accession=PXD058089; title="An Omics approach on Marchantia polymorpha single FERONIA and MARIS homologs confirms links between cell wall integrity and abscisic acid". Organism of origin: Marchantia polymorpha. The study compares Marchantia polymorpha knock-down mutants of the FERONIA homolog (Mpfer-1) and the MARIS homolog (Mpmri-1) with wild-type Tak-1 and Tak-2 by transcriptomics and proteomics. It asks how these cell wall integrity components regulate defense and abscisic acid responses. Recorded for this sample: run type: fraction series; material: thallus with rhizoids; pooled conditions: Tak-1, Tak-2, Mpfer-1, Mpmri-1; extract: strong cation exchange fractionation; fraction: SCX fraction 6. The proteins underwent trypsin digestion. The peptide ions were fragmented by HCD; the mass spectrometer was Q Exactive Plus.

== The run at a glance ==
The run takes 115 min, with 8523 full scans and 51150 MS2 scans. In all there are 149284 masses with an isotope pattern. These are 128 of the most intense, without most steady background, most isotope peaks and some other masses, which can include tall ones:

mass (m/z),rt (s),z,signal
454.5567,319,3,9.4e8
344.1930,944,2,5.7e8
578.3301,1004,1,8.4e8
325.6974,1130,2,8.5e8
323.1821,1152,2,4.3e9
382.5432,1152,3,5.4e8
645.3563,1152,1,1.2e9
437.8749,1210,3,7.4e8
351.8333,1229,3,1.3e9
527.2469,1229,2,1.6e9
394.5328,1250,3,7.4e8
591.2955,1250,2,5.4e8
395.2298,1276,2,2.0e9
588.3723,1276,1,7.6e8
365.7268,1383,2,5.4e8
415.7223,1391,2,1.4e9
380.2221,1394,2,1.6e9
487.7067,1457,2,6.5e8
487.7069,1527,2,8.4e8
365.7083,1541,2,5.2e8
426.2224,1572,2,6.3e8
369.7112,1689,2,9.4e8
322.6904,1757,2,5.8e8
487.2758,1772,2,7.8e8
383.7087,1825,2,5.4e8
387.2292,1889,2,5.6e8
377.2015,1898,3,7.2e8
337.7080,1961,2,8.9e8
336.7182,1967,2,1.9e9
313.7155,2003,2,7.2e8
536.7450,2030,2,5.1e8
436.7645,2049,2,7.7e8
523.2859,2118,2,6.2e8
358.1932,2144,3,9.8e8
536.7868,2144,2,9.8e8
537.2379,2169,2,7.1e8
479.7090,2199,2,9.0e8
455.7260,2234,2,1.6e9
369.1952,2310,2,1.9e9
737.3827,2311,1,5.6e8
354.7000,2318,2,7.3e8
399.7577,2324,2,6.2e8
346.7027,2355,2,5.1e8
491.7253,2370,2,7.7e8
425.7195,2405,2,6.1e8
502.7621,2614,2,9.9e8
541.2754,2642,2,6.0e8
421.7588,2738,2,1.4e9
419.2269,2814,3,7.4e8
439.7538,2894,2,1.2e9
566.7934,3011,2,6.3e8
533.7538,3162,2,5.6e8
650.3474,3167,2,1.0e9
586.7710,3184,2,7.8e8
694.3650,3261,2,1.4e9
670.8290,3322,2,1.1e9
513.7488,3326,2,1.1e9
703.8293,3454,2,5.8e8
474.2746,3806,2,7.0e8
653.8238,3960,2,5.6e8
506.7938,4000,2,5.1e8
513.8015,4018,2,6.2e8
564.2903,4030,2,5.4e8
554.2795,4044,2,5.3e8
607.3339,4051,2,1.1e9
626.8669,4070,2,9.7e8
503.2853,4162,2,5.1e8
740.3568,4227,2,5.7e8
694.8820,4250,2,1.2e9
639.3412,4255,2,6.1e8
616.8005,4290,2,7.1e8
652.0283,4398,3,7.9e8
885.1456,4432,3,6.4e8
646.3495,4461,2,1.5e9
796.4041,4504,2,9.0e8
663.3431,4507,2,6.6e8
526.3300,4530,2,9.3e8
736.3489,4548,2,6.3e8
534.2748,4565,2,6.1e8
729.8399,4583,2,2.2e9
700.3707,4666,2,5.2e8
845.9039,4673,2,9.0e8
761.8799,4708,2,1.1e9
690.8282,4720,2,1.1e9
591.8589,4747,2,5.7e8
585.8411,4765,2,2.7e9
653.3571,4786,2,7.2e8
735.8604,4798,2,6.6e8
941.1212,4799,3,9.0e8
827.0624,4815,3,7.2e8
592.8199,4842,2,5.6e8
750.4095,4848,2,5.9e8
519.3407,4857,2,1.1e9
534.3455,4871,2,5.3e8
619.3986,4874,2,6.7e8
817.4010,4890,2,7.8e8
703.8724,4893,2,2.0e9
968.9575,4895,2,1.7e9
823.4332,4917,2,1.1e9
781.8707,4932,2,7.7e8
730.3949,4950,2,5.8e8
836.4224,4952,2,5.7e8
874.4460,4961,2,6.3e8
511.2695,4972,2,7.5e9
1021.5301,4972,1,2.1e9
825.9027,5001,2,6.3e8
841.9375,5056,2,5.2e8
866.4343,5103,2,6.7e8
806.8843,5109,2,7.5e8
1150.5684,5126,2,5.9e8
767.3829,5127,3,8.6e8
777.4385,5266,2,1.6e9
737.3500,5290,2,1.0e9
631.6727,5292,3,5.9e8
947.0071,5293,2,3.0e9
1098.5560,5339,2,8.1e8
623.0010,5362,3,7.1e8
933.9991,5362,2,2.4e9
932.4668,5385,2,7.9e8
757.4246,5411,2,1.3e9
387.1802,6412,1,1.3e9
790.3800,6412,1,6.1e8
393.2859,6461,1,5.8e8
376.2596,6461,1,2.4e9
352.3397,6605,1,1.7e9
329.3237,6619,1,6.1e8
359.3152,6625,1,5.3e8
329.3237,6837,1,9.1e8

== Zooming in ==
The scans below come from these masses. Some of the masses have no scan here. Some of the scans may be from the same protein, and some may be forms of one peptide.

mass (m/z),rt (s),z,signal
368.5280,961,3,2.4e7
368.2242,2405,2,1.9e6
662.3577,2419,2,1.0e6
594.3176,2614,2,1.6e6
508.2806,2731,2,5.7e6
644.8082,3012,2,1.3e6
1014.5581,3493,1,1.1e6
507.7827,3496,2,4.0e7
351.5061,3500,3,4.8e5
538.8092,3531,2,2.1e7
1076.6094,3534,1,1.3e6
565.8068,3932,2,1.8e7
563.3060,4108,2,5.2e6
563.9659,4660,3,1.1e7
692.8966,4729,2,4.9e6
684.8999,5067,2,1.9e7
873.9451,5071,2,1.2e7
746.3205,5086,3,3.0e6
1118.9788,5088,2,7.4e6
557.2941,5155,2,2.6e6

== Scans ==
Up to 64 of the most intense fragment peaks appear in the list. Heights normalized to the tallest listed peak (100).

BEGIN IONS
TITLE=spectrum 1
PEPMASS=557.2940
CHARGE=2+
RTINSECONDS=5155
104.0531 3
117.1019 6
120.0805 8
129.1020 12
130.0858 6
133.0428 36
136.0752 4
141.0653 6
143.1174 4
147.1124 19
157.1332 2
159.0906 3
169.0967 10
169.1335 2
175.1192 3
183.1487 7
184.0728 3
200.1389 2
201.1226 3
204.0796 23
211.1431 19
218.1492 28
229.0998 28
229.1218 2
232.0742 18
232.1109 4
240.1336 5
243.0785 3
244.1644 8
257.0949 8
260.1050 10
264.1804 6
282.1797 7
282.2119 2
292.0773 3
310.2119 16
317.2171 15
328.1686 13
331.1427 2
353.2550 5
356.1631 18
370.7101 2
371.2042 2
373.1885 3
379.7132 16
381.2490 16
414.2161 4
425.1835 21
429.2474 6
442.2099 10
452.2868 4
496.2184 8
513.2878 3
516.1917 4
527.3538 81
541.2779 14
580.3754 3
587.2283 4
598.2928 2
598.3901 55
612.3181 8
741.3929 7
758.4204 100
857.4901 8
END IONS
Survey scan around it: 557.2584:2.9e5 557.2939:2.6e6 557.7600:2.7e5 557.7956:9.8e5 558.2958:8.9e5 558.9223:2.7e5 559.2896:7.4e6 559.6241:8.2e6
Possible identities:
* C(+39.99)LVC(+57.02)APLVAK	75%
Source protein: shikimate dehydrogenase (NADP(+)) (Mp_6g14360, A0AAF6BRY5), if the peptide is right
Marked peaks:
y7: 758.42
y5: 527.35
y6: 598.39
immonium C(cam): 133.04
y2: 218.15
a2: 229.10
int C(+57.02)A-CO: 204.08
y1: 147.11
int PL: 211.14
b3: 356.16
int C(+57.02)A: 232.07
int APLV: 381.25
y7++: 379.71
int PLV: 310.21
y3: 317.22
a3: 328.17
y1-H2O: 129.10
int C(+57.02)APL: 442.21
int AP: 169.10
int VC(+57.02): 260.11
y8: 857.49
b2: 257.09
int APL: 282.18
int PL-CO: 183.15
y7-NH3: 741.39
y8++: 429.25
y1-NH3: 130.09
y5++: 264.18
b4: 516.19
b5: 587.23
int VC(+57.02)-CO: 232.11
int LVC(+57.02): 373.19
y2-NH3: 201.12
y2-H2O: 200.14
int VC(+57.02)A: 331.14
y7-NH3++: 371.20

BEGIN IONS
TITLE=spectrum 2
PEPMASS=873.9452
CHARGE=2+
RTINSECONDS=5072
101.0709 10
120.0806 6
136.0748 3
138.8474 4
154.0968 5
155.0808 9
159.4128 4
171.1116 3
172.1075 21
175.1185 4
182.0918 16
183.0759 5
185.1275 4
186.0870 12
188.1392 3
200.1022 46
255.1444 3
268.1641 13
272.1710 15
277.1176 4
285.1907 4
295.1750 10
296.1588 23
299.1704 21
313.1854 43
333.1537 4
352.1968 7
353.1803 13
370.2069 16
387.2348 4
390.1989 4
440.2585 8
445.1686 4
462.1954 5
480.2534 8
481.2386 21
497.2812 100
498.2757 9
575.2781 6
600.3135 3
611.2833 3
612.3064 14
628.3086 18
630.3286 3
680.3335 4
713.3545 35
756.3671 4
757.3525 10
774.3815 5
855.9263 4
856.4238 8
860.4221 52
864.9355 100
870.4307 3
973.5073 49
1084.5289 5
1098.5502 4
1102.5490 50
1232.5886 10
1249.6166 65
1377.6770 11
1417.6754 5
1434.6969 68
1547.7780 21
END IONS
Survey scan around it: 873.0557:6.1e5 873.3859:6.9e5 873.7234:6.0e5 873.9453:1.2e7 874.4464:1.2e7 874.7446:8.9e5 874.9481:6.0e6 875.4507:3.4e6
Possible identities:
* QAIGQFELFTDGPAPR	99%
Source protein: shikimate dehydrogenase (NADP(+)) (Mp_6g14360, A0AAF6BRY5)
Marked peaks:
y5: 497.28
precursor-H2O++: 864.94
y13: 1434.70
y11: 1249.62
y8: 860.42
y10: 1102.55
y9: 973.51
b2: 200.10
b3: 313.19
y7: 713.35
b3-NH3: 296.16
b5-NH3: 481.24
int IGQ: 299.17
a2: 172.11
y14: 1547.78
b6-NH3: 628.31
b4: 370.21
b2-H2O: 182.09
y2: 272.17
y6: 612.31
b4-NH3: 353.18
int GQ: 186.09
y12: 1377.68
b7-NH3: 757.35
b11-H2O: 1232.59
a1: 101.07
b3-H2O: 295.18
int GP: 155.08
y4: 440.26
b5-H2O: 480.25
b4-H2O: 352.20
immonium F: 120.08
y13-NH3: 1417.68
b2-NH3: 183.08
int GQFE: 462.20
y10-H2O: 1084.53
b7: 774.38
y1: 175.12
int FE: 277.12
a3: 285.19
y12-H2O++: 680.33
b7-H2O: 756.37
int AI: 185.13
int FEL: 390.20
int GQF: 333.15
y2-NH3: 255.14
int IG: 171.11
b8-NH3: 870.43

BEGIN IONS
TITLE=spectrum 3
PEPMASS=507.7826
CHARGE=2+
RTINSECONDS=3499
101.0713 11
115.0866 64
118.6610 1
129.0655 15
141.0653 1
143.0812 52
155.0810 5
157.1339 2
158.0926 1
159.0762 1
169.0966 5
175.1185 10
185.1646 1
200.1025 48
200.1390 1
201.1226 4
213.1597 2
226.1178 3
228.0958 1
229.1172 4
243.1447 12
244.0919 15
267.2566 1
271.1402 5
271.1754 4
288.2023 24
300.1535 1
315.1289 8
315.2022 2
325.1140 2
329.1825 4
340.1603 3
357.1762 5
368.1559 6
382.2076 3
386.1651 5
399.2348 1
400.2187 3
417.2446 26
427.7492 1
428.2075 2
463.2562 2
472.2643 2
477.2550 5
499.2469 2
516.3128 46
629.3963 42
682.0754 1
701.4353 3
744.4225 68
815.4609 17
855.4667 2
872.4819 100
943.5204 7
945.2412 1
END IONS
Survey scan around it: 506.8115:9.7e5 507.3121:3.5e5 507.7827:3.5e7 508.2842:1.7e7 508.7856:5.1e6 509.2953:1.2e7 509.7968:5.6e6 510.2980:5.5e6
Possible identities:
* AAGADLVELR	99%
Source protein: shikimate dehydrogenase (NADP(+)) (Mp_6g14360, A0AAF6BRY5)
Marked peaks:
y8: 872.48
y6: 744.42
a2: 115.09
b2: 143.08
b3: 200.10
y4: 516.31
y5: 629.40
y3: 417.24
y2: 288.20
y7: 815.46
int AG: 129.07
int GAD: 244.09
a4: 243.14
int AG-CO: 101.07
y1: 175.12
int AGAD: 315.13
y9: 943.52
b5-H2O: 368.16
b4: 271.14
int GADL: 357.18
b5: 386.17
int DL: 229.12
int DL-CO: 201.12
y2-NH3: 271.18
y3-NH3: 400.22
y9-H2O++: 463.26
y5++: 315.20
y9++: 472.26
b6: 499.25
int LV: 213.16
int ADL: 300.15
int LV-CO: 185.16
y3-H2O: 399.23
y1-NH3: 158.09

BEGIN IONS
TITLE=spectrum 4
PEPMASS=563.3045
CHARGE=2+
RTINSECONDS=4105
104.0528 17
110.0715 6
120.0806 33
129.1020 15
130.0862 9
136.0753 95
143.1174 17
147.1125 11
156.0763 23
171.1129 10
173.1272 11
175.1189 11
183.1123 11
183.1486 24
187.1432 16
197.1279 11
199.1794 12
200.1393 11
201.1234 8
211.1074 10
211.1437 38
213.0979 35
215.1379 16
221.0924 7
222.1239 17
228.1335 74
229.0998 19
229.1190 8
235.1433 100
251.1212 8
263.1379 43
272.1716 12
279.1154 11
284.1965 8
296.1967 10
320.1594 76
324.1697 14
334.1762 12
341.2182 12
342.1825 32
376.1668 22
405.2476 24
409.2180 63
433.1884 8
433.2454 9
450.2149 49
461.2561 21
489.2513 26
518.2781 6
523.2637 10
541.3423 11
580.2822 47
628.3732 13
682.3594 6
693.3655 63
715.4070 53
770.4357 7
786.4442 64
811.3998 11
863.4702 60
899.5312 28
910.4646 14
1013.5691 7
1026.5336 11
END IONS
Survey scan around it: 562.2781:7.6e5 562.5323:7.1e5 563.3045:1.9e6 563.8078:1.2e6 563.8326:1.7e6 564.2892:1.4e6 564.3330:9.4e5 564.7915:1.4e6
Possible identities:
* VYGIIGNPVGH	99%
Source protein: shikimate dehydrogenase (NADP(+)) (Mp_6g14360, A0AAF6BRY5)
Marked peaks:
a2: 235.14
immonium Y: 136.08
b3: 320.16
y4: 409.22
y7: 693.37
y9: 863.47
y6: 580.28
b2: 263.14
y2: 213.10
a4: 405.25
y1: 156.08
int GI-CO: 143.12
int YGI: 334.18
int GIIG: 341.22
y10: 1026.53
int PV: 197.13
y5: 523.26
int GI: 171.11
b4: 433.25
int GII: 284.20
int YG: 221.09
immonium H: 110.07

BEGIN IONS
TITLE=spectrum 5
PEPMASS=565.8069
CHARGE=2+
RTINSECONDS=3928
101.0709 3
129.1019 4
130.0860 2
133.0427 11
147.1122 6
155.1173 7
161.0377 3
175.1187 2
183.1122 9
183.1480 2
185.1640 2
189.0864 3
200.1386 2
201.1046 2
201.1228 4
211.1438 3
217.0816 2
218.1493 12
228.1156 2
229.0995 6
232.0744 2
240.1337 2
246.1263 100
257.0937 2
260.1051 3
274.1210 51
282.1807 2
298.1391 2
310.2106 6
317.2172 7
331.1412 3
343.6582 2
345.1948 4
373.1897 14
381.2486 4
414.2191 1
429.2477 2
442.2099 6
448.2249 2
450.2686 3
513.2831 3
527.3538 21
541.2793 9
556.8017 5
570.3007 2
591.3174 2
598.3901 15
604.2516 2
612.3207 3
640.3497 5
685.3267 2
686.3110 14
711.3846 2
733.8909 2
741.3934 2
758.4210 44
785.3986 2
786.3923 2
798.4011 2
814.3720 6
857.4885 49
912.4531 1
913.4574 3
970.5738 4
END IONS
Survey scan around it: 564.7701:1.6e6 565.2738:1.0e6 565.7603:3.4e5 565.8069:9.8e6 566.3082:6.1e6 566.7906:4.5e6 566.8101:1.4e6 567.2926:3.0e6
Possible identities:
* C(+57.02)LVC(+57.02)APLVAK	99%
Source protein: shikimate dehydrogenase (NADP(+)) (Mp_6g14360, A0AAF6BRY5)
Marked peaks:
a2: 246.13
b2: 274.12
y8: 857.49
y7: 758.42
y5: 527.35
y6: 598.39
b3: 373.19
y2: 218.15
a1: 133.04
y3: 317.22
int C(+57.02)APL: 442.21
int PLV: 310.21
y1: 147.11
precursor-H2O++: 556.80
y1-H2O: 129.10
a3: 345.19
int APLV: 381.25
y9: 970.57
y2-NH3: 201.12
b8: 913.46
int PL: 211.14
int VC(+57.02): 260.11
int VC(+57.02)A: 331.14
y7-NH3: 741.39
y2-H2O: 200.14
y1-NH3: 130.09
y8++: 429.25
int APL: 282.18
b5: 604.25
int PL-CO: 183.15
int C(+57.02)A: 232.07

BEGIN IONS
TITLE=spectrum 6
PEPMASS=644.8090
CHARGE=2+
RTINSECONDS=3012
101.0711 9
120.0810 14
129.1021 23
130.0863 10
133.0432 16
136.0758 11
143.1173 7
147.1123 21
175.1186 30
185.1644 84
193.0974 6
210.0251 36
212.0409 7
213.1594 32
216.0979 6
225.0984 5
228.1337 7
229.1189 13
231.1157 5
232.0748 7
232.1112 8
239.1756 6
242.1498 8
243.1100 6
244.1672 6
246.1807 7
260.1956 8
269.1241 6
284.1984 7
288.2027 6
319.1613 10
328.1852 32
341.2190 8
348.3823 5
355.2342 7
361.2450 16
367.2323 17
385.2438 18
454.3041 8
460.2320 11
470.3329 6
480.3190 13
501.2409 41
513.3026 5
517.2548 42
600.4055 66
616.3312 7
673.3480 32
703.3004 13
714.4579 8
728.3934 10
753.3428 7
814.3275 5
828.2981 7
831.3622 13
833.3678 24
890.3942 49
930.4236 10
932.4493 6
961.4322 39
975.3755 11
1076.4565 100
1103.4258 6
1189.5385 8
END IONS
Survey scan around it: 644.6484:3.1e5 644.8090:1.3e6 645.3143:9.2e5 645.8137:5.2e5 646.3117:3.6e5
Possible identities:
* VLDAGC(+57.02)GVGGPMR	99%
Source protein: Methyltransferase (AXG93_1976s1570, A0A176VDS3)
Marked peaks:
y11: 1076.46
a2: 185.16
y9: 890.39
y5: 517.25
y10: 961.43
b2: 213.16
y7: 673.35
b3: 328.19
y1: 175.12
y8: 833.37
immonium C(cam): 133.04
int LD: 229.12
y4: 460.23
y12: 1189.54

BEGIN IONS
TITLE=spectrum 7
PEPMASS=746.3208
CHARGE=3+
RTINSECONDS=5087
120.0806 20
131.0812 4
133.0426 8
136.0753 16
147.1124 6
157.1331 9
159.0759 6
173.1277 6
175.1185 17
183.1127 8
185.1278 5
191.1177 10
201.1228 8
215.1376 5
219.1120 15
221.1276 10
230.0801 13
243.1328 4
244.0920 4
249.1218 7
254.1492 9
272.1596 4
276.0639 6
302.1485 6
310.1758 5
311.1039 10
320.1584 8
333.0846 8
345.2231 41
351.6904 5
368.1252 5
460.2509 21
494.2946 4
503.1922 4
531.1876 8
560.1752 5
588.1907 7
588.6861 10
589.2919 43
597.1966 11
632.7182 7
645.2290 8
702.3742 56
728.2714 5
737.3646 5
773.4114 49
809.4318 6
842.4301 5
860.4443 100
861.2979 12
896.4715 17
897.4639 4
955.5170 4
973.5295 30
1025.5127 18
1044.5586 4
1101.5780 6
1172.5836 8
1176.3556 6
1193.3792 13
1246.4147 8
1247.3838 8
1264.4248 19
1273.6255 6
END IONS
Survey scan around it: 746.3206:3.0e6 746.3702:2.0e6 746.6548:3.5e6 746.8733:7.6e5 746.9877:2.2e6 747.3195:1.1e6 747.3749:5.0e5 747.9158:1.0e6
Possible identities:
* YM(+15.99)GYNTDC(+57.02)DGALSAIEDGLR	99%
Source protein: shikimate dehydrogenase (NADP(+)) (Mp_6g14360, A0AAF6BRY5)
Marked peaks:
y8: 860.44
y6: 702.37
y7: 773.41
y5: 589.29
y3: 345.22
y9: 973.53
y4: 460.25
b11: 1264.42
y1: 175.12
immonium Y: 136.08
b10: 1193.38
b7: 861.30
b2: 311.10
int AL-CO: 157.13
int ALS-H2O: 254.15
b5: 645.23
b4: 531.19
int C(+57.02)DG: 333.08
int LS: 201.12
int LS-H2O: 183.11
b11-NH3: 1247.38
immonium C(cam): 133.04
b11-H2O: 1246.41
int SA: 159.08
b10-NH3: 1176.36
y11: 1101.58
int LS-CO: 173.13
int DC(+57.02): 276.06
int AL: 185.13
b6-H2O: 728.27
y6++: 351.69
b3: 368.13
int IE-CO: 215.14
y8-H2O: 842.43
a4: 503.19
int ALS: 272.16
int IE: 243.13
int SA-CO: 131.08
y10: 1044.56
int DGA: 244.09
y9-H2O: 955.52

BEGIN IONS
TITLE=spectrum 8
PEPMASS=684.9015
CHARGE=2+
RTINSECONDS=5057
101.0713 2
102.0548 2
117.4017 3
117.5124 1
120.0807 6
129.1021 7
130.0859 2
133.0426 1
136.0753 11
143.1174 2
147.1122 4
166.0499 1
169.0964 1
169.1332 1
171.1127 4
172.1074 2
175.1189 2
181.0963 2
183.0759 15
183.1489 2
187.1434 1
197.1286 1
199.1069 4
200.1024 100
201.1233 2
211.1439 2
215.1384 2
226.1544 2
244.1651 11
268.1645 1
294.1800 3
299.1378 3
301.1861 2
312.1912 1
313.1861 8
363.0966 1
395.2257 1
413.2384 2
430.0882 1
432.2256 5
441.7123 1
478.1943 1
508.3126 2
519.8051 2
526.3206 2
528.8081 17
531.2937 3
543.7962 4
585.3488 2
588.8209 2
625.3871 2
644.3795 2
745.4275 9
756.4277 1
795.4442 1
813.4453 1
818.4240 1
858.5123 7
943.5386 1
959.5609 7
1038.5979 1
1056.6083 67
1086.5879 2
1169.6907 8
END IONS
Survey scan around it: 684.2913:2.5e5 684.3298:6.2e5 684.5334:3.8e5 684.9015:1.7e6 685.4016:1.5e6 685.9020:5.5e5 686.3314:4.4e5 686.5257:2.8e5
Possible identities:
* AQIPTITLVMGPK	99%
Source protein: shikimate dehydrogenase (NADP(+)) (Mp_6g14360, A0AAF6BRY5)
Marked peaks:
b2: 200.10
y10: 1056.61
y10++: 528.81
b2-NH3: 183.08
y2: 244.17
y7: 745.43
b3: 313.19
y11: 1169.69
y1-H2O: 129.10
y9: 959.56
y8: 858.51
y4: 432.23
int PT: 199.11
int PT-CO: 171.11
y1: 147.11
y5: 531.29
int IPT-H2O: 294.18
int PTITLV: 625.39
y11++: 585.35
y6: 644.38
y2-H2O: 226.15
int PT-H2O: 181.10
immonium Q: 101.07
a2: 172.11
y1-NH3: 130.09
int PTITL: 526.32
y10-H2O++: 519.81
y3: 301.19
int TI: 215.14
int IP-CO: 183.15
int IP: 211.14
int PTIT: 413.24
y10-H2O: 1038.60
int IPT: 312.19
int TI-CO: 187.14
int TI-H2O: 197.13

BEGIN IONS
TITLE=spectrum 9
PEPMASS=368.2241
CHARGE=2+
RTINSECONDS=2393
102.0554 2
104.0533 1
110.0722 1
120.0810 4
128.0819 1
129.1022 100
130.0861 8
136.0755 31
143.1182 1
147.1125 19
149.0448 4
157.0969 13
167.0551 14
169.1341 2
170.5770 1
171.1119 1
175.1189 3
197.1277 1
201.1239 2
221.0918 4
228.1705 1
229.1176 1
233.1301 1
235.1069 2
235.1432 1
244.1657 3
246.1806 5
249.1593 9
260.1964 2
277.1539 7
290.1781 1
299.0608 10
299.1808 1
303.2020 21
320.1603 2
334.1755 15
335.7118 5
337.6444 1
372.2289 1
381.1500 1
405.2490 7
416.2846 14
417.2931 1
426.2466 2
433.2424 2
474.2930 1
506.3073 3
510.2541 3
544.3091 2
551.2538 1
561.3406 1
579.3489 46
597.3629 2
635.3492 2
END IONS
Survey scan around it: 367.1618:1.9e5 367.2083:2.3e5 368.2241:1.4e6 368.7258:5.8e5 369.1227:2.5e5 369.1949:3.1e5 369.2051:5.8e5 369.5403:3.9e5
Possible identities:
* GVYLGVK	99%
Source protein: Uncharacterized protein (AXG93_4698s1100, A0A176VHW0)
Marked peaks:
a2: 129.10
y5: 579.35
immonium Y: 136.08
y3: 303.20
y1: 147.11
int YLG: 334.18
y4: 416.28
b2: 157.10
int YL-CO: 249.16
y1-NH3: 130.09
int YL: 277.15
a4: 405.25
y2: 246.18
b4: 433.24
b3: 320.16
int LG: 171.11
int LG-CO: 143.12
y2-H2O: 228.17
y5++: 290.18

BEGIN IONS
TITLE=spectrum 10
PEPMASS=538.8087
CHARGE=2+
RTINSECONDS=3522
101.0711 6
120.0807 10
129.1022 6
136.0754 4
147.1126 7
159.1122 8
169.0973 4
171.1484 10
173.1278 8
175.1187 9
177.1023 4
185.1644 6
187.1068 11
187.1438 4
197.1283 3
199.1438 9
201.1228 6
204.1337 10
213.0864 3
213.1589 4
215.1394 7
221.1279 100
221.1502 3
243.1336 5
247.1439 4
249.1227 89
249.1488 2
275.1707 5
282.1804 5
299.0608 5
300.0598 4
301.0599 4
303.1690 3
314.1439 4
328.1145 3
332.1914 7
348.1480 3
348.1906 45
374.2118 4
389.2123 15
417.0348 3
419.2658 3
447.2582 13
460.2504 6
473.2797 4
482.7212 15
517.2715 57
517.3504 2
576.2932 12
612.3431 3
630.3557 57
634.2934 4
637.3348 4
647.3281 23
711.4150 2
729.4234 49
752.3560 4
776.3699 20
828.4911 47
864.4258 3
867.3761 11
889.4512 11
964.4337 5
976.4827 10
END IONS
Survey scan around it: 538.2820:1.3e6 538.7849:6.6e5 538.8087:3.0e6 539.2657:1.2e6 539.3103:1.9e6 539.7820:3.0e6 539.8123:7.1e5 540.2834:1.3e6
Possible identities:
* TFVVIGAGGAGK	99%
Source protein: shikimate dehydrogenase (NADP(+)) (Mp_6g14360, A0AAF6BRY5)
Marked peaks:
a2: 221.13
b2: 249.12
y7: 517.27
y8: 630.36
y9: 729.42
y10: 828.49
b3: 348.19
y5: 389.21
b4: 447.26
y2-NH3: 187.11
immonium F: 120.08
int VV-CO: 171.15
y2: 204.13
int VV: 199.14
y4: 332.19
y1: 147.11
y6: 460.25
y1-H2O: 129.10
int VI-CO: 185.16
y3: 275.17
int FV: 247.14
int VI: 213.16
a4: 419.27

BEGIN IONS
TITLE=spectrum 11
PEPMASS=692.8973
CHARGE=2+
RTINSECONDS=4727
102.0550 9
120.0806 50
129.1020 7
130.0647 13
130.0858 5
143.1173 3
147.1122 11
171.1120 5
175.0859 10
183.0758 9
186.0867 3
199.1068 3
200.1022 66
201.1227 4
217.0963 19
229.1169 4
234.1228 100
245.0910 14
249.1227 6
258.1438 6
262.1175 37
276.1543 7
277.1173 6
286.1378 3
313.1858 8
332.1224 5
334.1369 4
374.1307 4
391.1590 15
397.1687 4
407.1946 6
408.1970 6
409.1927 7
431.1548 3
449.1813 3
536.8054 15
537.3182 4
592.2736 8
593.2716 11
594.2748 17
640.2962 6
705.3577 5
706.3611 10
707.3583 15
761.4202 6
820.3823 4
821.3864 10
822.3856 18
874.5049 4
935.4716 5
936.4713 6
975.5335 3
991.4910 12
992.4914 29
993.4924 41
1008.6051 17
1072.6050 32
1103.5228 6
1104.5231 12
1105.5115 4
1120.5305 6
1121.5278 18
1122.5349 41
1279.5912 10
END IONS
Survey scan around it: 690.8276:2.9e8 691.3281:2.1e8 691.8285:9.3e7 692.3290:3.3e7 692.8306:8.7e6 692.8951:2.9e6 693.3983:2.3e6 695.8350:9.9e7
Against scan 8, this peptide measures about 15.99 Da heavier. Recurring here: scan 8's b2, b3 and y1. Shifted by that mass, divided by the ion's charge: that scan's y7 to 761.42, y8 to 874.50, y10 to 1072.61, y10++ to 536.81.
Possible identities:
* AQIPTITLVM(+15.99)GPK	90%
Source protein: shikimate dehydrogenase (NADP(+)) (Mp_6g14360, A0AAF6BRY5)
Marked peaks:
b2: 200.10
y10: 1072.61
y10-CH4SO: 1008.61
y10++: 536.81
y1: 147.11
b2-NH3: 183.08
b3: 313.19
y1-H2O: 129.10
y7: 761.42
y1-NH3: 130.09
y8: 874.50

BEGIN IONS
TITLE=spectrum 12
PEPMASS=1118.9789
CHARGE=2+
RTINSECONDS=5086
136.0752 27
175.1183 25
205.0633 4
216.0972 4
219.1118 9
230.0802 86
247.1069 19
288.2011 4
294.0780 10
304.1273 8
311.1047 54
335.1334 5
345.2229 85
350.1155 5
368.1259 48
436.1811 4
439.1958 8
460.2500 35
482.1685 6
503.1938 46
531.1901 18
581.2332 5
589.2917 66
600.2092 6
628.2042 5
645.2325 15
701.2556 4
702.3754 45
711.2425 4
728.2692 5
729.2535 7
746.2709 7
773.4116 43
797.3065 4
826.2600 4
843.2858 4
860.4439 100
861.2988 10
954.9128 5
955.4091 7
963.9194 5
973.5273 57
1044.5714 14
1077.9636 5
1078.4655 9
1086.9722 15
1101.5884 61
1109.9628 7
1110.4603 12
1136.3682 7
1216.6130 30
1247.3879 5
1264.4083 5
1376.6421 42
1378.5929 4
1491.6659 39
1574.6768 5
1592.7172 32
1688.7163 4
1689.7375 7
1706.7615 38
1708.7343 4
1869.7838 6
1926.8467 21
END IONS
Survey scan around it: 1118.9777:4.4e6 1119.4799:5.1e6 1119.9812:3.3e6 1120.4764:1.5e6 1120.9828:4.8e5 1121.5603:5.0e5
The same neutral mass as scan 7, in a different charge state and at about the same time. Recurring here: scan 7's y4, y5, y6, y7, y8, y9, y10 and y11.
Possible identities:
* YM(+15.99)GYNTDC(+57.02)DGALSAIEDGLR	99%
Source protein: shikimate dehydrogenase (NADP(+)) (Mp_6g14360, A0AAF6BRY5)
Marked peaks:
y8: 860.44
y3: 345.22
y5: 589.29
y11: 1101.59
y9: 973.53
b2: 311.10
b3: 368.13
a4: 503.19
y6: 702.38
y7: 773.41
y13: 1376.64
y14: 1491.67
y16: 1706.76
y4: 460.25
y15: 1592.72
y12: 1216.61
immonium Y: 136.08
y1: 175.12
y18: 1926.85
b2-CH4SO: 247.11
b4: 531.19
precursor-CH4SO++: 1086.97
b5: 645.23
y10: 1044.57
precursor-NH3++: 1110.46
b7: 861.30
b3-CH4SO: 304.13
b9: 1136.37
y16-NH3: 1689.74
precursor-H2O++: 1109.96
y18-NH3++: 955.41
b6-NH3: 729.25
int M(+15.99)GYN: 482.17
b6-H2O: 728.27
y18++: 963.92
int GYN: 335.13
b11: 1264.41
b5-CH4SO: 581.23
b5-NH3: 628.20
y18-H2O++: 954.91
b11-NH3: 1247.39
b3-H2O: 350.12
int M(+15.99)G: 205.06
int NT: 216.10
int GYNT: 436.18
b7-CH4SO: 797.31
y2: 288.20

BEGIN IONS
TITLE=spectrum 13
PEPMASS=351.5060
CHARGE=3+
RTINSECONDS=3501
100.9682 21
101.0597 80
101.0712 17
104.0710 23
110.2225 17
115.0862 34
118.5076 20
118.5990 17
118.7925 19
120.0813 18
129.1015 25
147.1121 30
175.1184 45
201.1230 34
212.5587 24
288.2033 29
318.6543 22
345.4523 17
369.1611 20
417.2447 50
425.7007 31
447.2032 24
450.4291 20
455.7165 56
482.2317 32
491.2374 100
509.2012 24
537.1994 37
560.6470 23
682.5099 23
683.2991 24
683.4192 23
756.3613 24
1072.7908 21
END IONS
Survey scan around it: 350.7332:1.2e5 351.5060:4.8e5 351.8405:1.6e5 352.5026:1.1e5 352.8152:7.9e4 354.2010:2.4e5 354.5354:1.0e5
Compared with scan 3, this peptide measures about 37.95 Da heavier. The peaks in common include that scan's y1, y2 and y3. Shifted by that mass, divided by the ion's charge: scan 3's b6 to 537.20, y9++ to 491.24.
Possible identities:
* AAGADLVELR and a calcium ion in place of two protons (+37.947 Da), position not fixed by the fragments	90%
Source protein: shikimate dehydrogenase (NADP(+)) (Mp_6g14360, A0AAF6BRY5)
Marked peaks:
y9++: 491.24
y8++: 455.72
y3: 417.24
y1: 175.12
b6: 537.20
a2: 115.09
y9-H2O++: 482.23
y2: 288.20
a6: 509.20
y8-NH3++: 447.20

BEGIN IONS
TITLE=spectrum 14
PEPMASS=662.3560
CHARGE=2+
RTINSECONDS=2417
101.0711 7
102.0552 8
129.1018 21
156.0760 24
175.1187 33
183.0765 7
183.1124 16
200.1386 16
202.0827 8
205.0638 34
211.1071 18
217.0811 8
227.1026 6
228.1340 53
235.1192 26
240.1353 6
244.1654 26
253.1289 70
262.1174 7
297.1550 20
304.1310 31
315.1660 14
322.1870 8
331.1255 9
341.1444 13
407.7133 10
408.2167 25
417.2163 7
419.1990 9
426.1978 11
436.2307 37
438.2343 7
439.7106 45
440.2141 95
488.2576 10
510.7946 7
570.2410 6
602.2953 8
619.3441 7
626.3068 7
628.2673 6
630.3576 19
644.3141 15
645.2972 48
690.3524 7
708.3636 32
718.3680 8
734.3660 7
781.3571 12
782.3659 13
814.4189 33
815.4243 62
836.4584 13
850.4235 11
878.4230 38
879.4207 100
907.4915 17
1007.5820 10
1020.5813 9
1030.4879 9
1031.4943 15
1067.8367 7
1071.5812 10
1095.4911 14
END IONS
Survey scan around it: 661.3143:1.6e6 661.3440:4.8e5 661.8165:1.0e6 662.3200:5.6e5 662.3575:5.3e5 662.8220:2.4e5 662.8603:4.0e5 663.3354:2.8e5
Possible identities: unknown

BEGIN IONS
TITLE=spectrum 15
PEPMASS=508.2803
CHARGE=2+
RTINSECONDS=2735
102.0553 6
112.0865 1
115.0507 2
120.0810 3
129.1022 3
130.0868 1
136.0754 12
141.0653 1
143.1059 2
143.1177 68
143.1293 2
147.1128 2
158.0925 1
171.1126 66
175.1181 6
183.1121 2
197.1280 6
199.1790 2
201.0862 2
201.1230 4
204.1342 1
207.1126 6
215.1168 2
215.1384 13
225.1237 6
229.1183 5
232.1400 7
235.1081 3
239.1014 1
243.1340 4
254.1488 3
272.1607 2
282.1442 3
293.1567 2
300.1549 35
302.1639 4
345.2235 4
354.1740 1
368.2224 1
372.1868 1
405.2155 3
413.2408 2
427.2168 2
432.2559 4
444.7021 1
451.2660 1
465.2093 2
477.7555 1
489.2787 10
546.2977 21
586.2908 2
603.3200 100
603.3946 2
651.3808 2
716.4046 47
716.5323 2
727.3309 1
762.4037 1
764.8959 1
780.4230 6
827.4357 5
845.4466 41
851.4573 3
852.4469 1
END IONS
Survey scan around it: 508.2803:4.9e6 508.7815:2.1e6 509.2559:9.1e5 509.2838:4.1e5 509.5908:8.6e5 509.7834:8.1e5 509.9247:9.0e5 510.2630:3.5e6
Possible identities:
* AVELGGGSLGR	99%
Source protein: Methyltransferase (AXG93_1976s1570, A0A176VDS3)
Marked peaks:
y7: 603.32
a2: 143.12
b2: 171.11
y8: 716.40
y9: 845.45
b3: 300.15
y6: 546.30
int EL-CO: 215.14
y5: 489.28
y2: 232.14
y1: 175.12
int EL-H2O: 225.12
immonium E: 102.06
y9-H2O: 827.44
int VE: 229.12
y3: 345.22
int SL: 201.12
int EL: 243.13
y7++: 302.16
y4: 432.26
b3-H2O: 282.14
y7-NH3: 586.29
y2-NH3: 215.12
int SL-H2O: 183.11
y7-H2O++: 293.16
b4: 413.24
int GG: 115.05
a3: 272.16
y1-NH3: 158.09
immonium R-NH3: 112.09

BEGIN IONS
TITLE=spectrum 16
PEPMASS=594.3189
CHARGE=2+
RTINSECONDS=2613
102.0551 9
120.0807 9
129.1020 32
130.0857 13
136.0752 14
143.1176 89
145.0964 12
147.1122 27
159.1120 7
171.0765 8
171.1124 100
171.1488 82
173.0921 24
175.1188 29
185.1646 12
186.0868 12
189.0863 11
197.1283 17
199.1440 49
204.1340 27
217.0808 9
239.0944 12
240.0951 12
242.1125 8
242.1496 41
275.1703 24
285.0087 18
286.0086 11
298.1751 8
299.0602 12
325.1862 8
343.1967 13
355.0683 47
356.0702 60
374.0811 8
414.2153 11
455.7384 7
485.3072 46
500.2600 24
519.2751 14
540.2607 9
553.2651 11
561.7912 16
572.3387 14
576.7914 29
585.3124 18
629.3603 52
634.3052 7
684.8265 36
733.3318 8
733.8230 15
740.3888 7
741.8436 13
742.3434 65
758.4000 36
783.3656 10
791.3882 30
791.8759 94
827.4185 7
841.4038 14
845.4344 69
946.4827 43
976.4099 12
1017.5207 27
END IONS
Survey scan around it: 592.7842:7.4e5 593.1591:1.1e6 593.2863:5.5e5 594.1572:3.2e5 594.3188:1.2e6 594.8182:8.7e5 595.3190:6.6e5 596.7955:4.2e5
Possible identities:
* GLATSEGSPLAGK	99%
Source protein: shikimate dehydrogenase (NADP(+)) (Mp_6g14360, A0AAF6BRY5)
Marked peaks:
b2: 171.11
a2: 143.12
y9: 845.43
y7: 629.36
y5: 485.31
y10: 946.48
b3: 242.15
y8: 758.40
y1-H2O: 129.10
y1: 147.11
y2: 204.13
y11: 1017.52
int AT: 173.09
y3: 275.17
y11-H2O++: 500.26
precursor-H2O++: 585.31
y6: 572.34
y1-NH3: 130.09
b4: 343.20
int AT-CO: 145.10
int TS: 189.09
y9-H2O++: 414.22
int SE: 217.08
immonium E: 102.06
int TS-H2O: 171.08
int SPL: 298.18
b4-H2O: 325.19
int GSP: 242.11
y8-H2O: 740.39
y9-H2O: 827.42

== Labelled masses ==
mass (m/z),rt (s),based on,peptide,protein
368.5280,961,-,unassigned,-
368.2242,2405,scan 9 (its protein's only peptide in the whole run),GVYLGVK,Uncharacterized protein (A0A176VHW0) (rests on one peptide)
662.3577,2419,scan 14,unassigned,-
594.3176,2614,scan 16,GLATSEGSPLAGK,shikimate dehydrogenase (NADP(+)) (A0AAF6BRY5)
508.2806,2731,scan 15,AVELGGGSLGR,Methyltransferase (A0A176VDS3)
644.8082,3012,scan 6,VLDAGC(+57.02)GVGGPMR,Methyltransferase (A0A176VDS3)
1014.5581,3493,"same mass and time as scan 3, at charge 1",AAGADLVELR,shikimate dehydrogenase (NADP(+)) (A0AAF6BRY5)
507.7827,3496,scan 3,AAGADLVELR,shikimate dehydrogenase (NADP(+)) (A0AAF6BRY5)
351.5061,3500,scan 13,"AAGADLVELR, carrying a calcium ion in place of two protons (+37.947 Da) at an undetermined site",shikimate dehydrogenase (NADP(+)) (A0AAF6BRY5)
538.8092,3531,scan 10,TFVVIGAGGAGK,shikimate dehydrogenase (NADP(+)) (A0AAF6BRY5)
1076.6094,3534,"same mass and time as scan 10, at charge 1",TFVVIGAGGAGK,shikimate dehydrogenase (NADP(+)) (A0AAF6BRY5)
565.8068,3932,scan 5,C(+57.02)LVC(+57.02)APLVAK,shikimate dehydrogenase (NADP(+)) (A0AAF6BRY5)
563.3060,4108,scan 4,VYGIIGNPVGH,shikimate dehydrogenase (NADP(+)) (A0AAF6BRY5)
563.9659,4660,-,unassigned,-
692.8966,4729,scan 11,AQIPTITLVM(+15.99)GPK,shikimate dehydrogenase (NADP(+)) (A0AAF6BRY5)
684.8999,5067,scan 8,AQIPTITLVMGPK,shikimate dehydrogenase (NADP(+)) (A0AAF6BRY5)
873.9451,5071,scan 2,QAIGQFELFTDGPAPR,shikimate dehydrogenase (NADP(+)) (A0AAF6BRY5)
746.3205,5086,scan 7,YM(+15.99)GYNTDC(+57.02)DGALSAIEDGLR,shikimate dehydrogenase (NADP(+)) (A0AAF6BRY5)
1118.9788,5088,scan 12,YM(+15.99)GYNTDC(+57.02)DGALSAIEDGLR,shikimate dehydrogenase (NADP(+)) (A0AAF6BRY5)
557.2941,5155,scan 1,C(+39.99)LVC(+57.02)APLVAK (uncertain),"shikimate dehydrogenase (NADP(+)) (A0AAF6BRY5), if the peptide is right"

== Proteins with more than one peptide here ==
- Scans 2, 3, 4, 5, 7, 8, 10, 11, 12, 13 and 16: 8 peptides of shikimate dehydrogenase (NADP(+)) (Mp_6g14360, A0AAF6BRY5). These scans cover residues 5-14, 28-37, 174-186, 237-247, 328-347, 350-374 and 487-502 of its 513 residues. Scan 1 may belong here too.
- Scans 6 and 15: 2 peptides of Methyltransferase (AXG93_1976s1570, A0A176VDS3). These scans cover residues 44-54 and 137-149 of its 397 residues.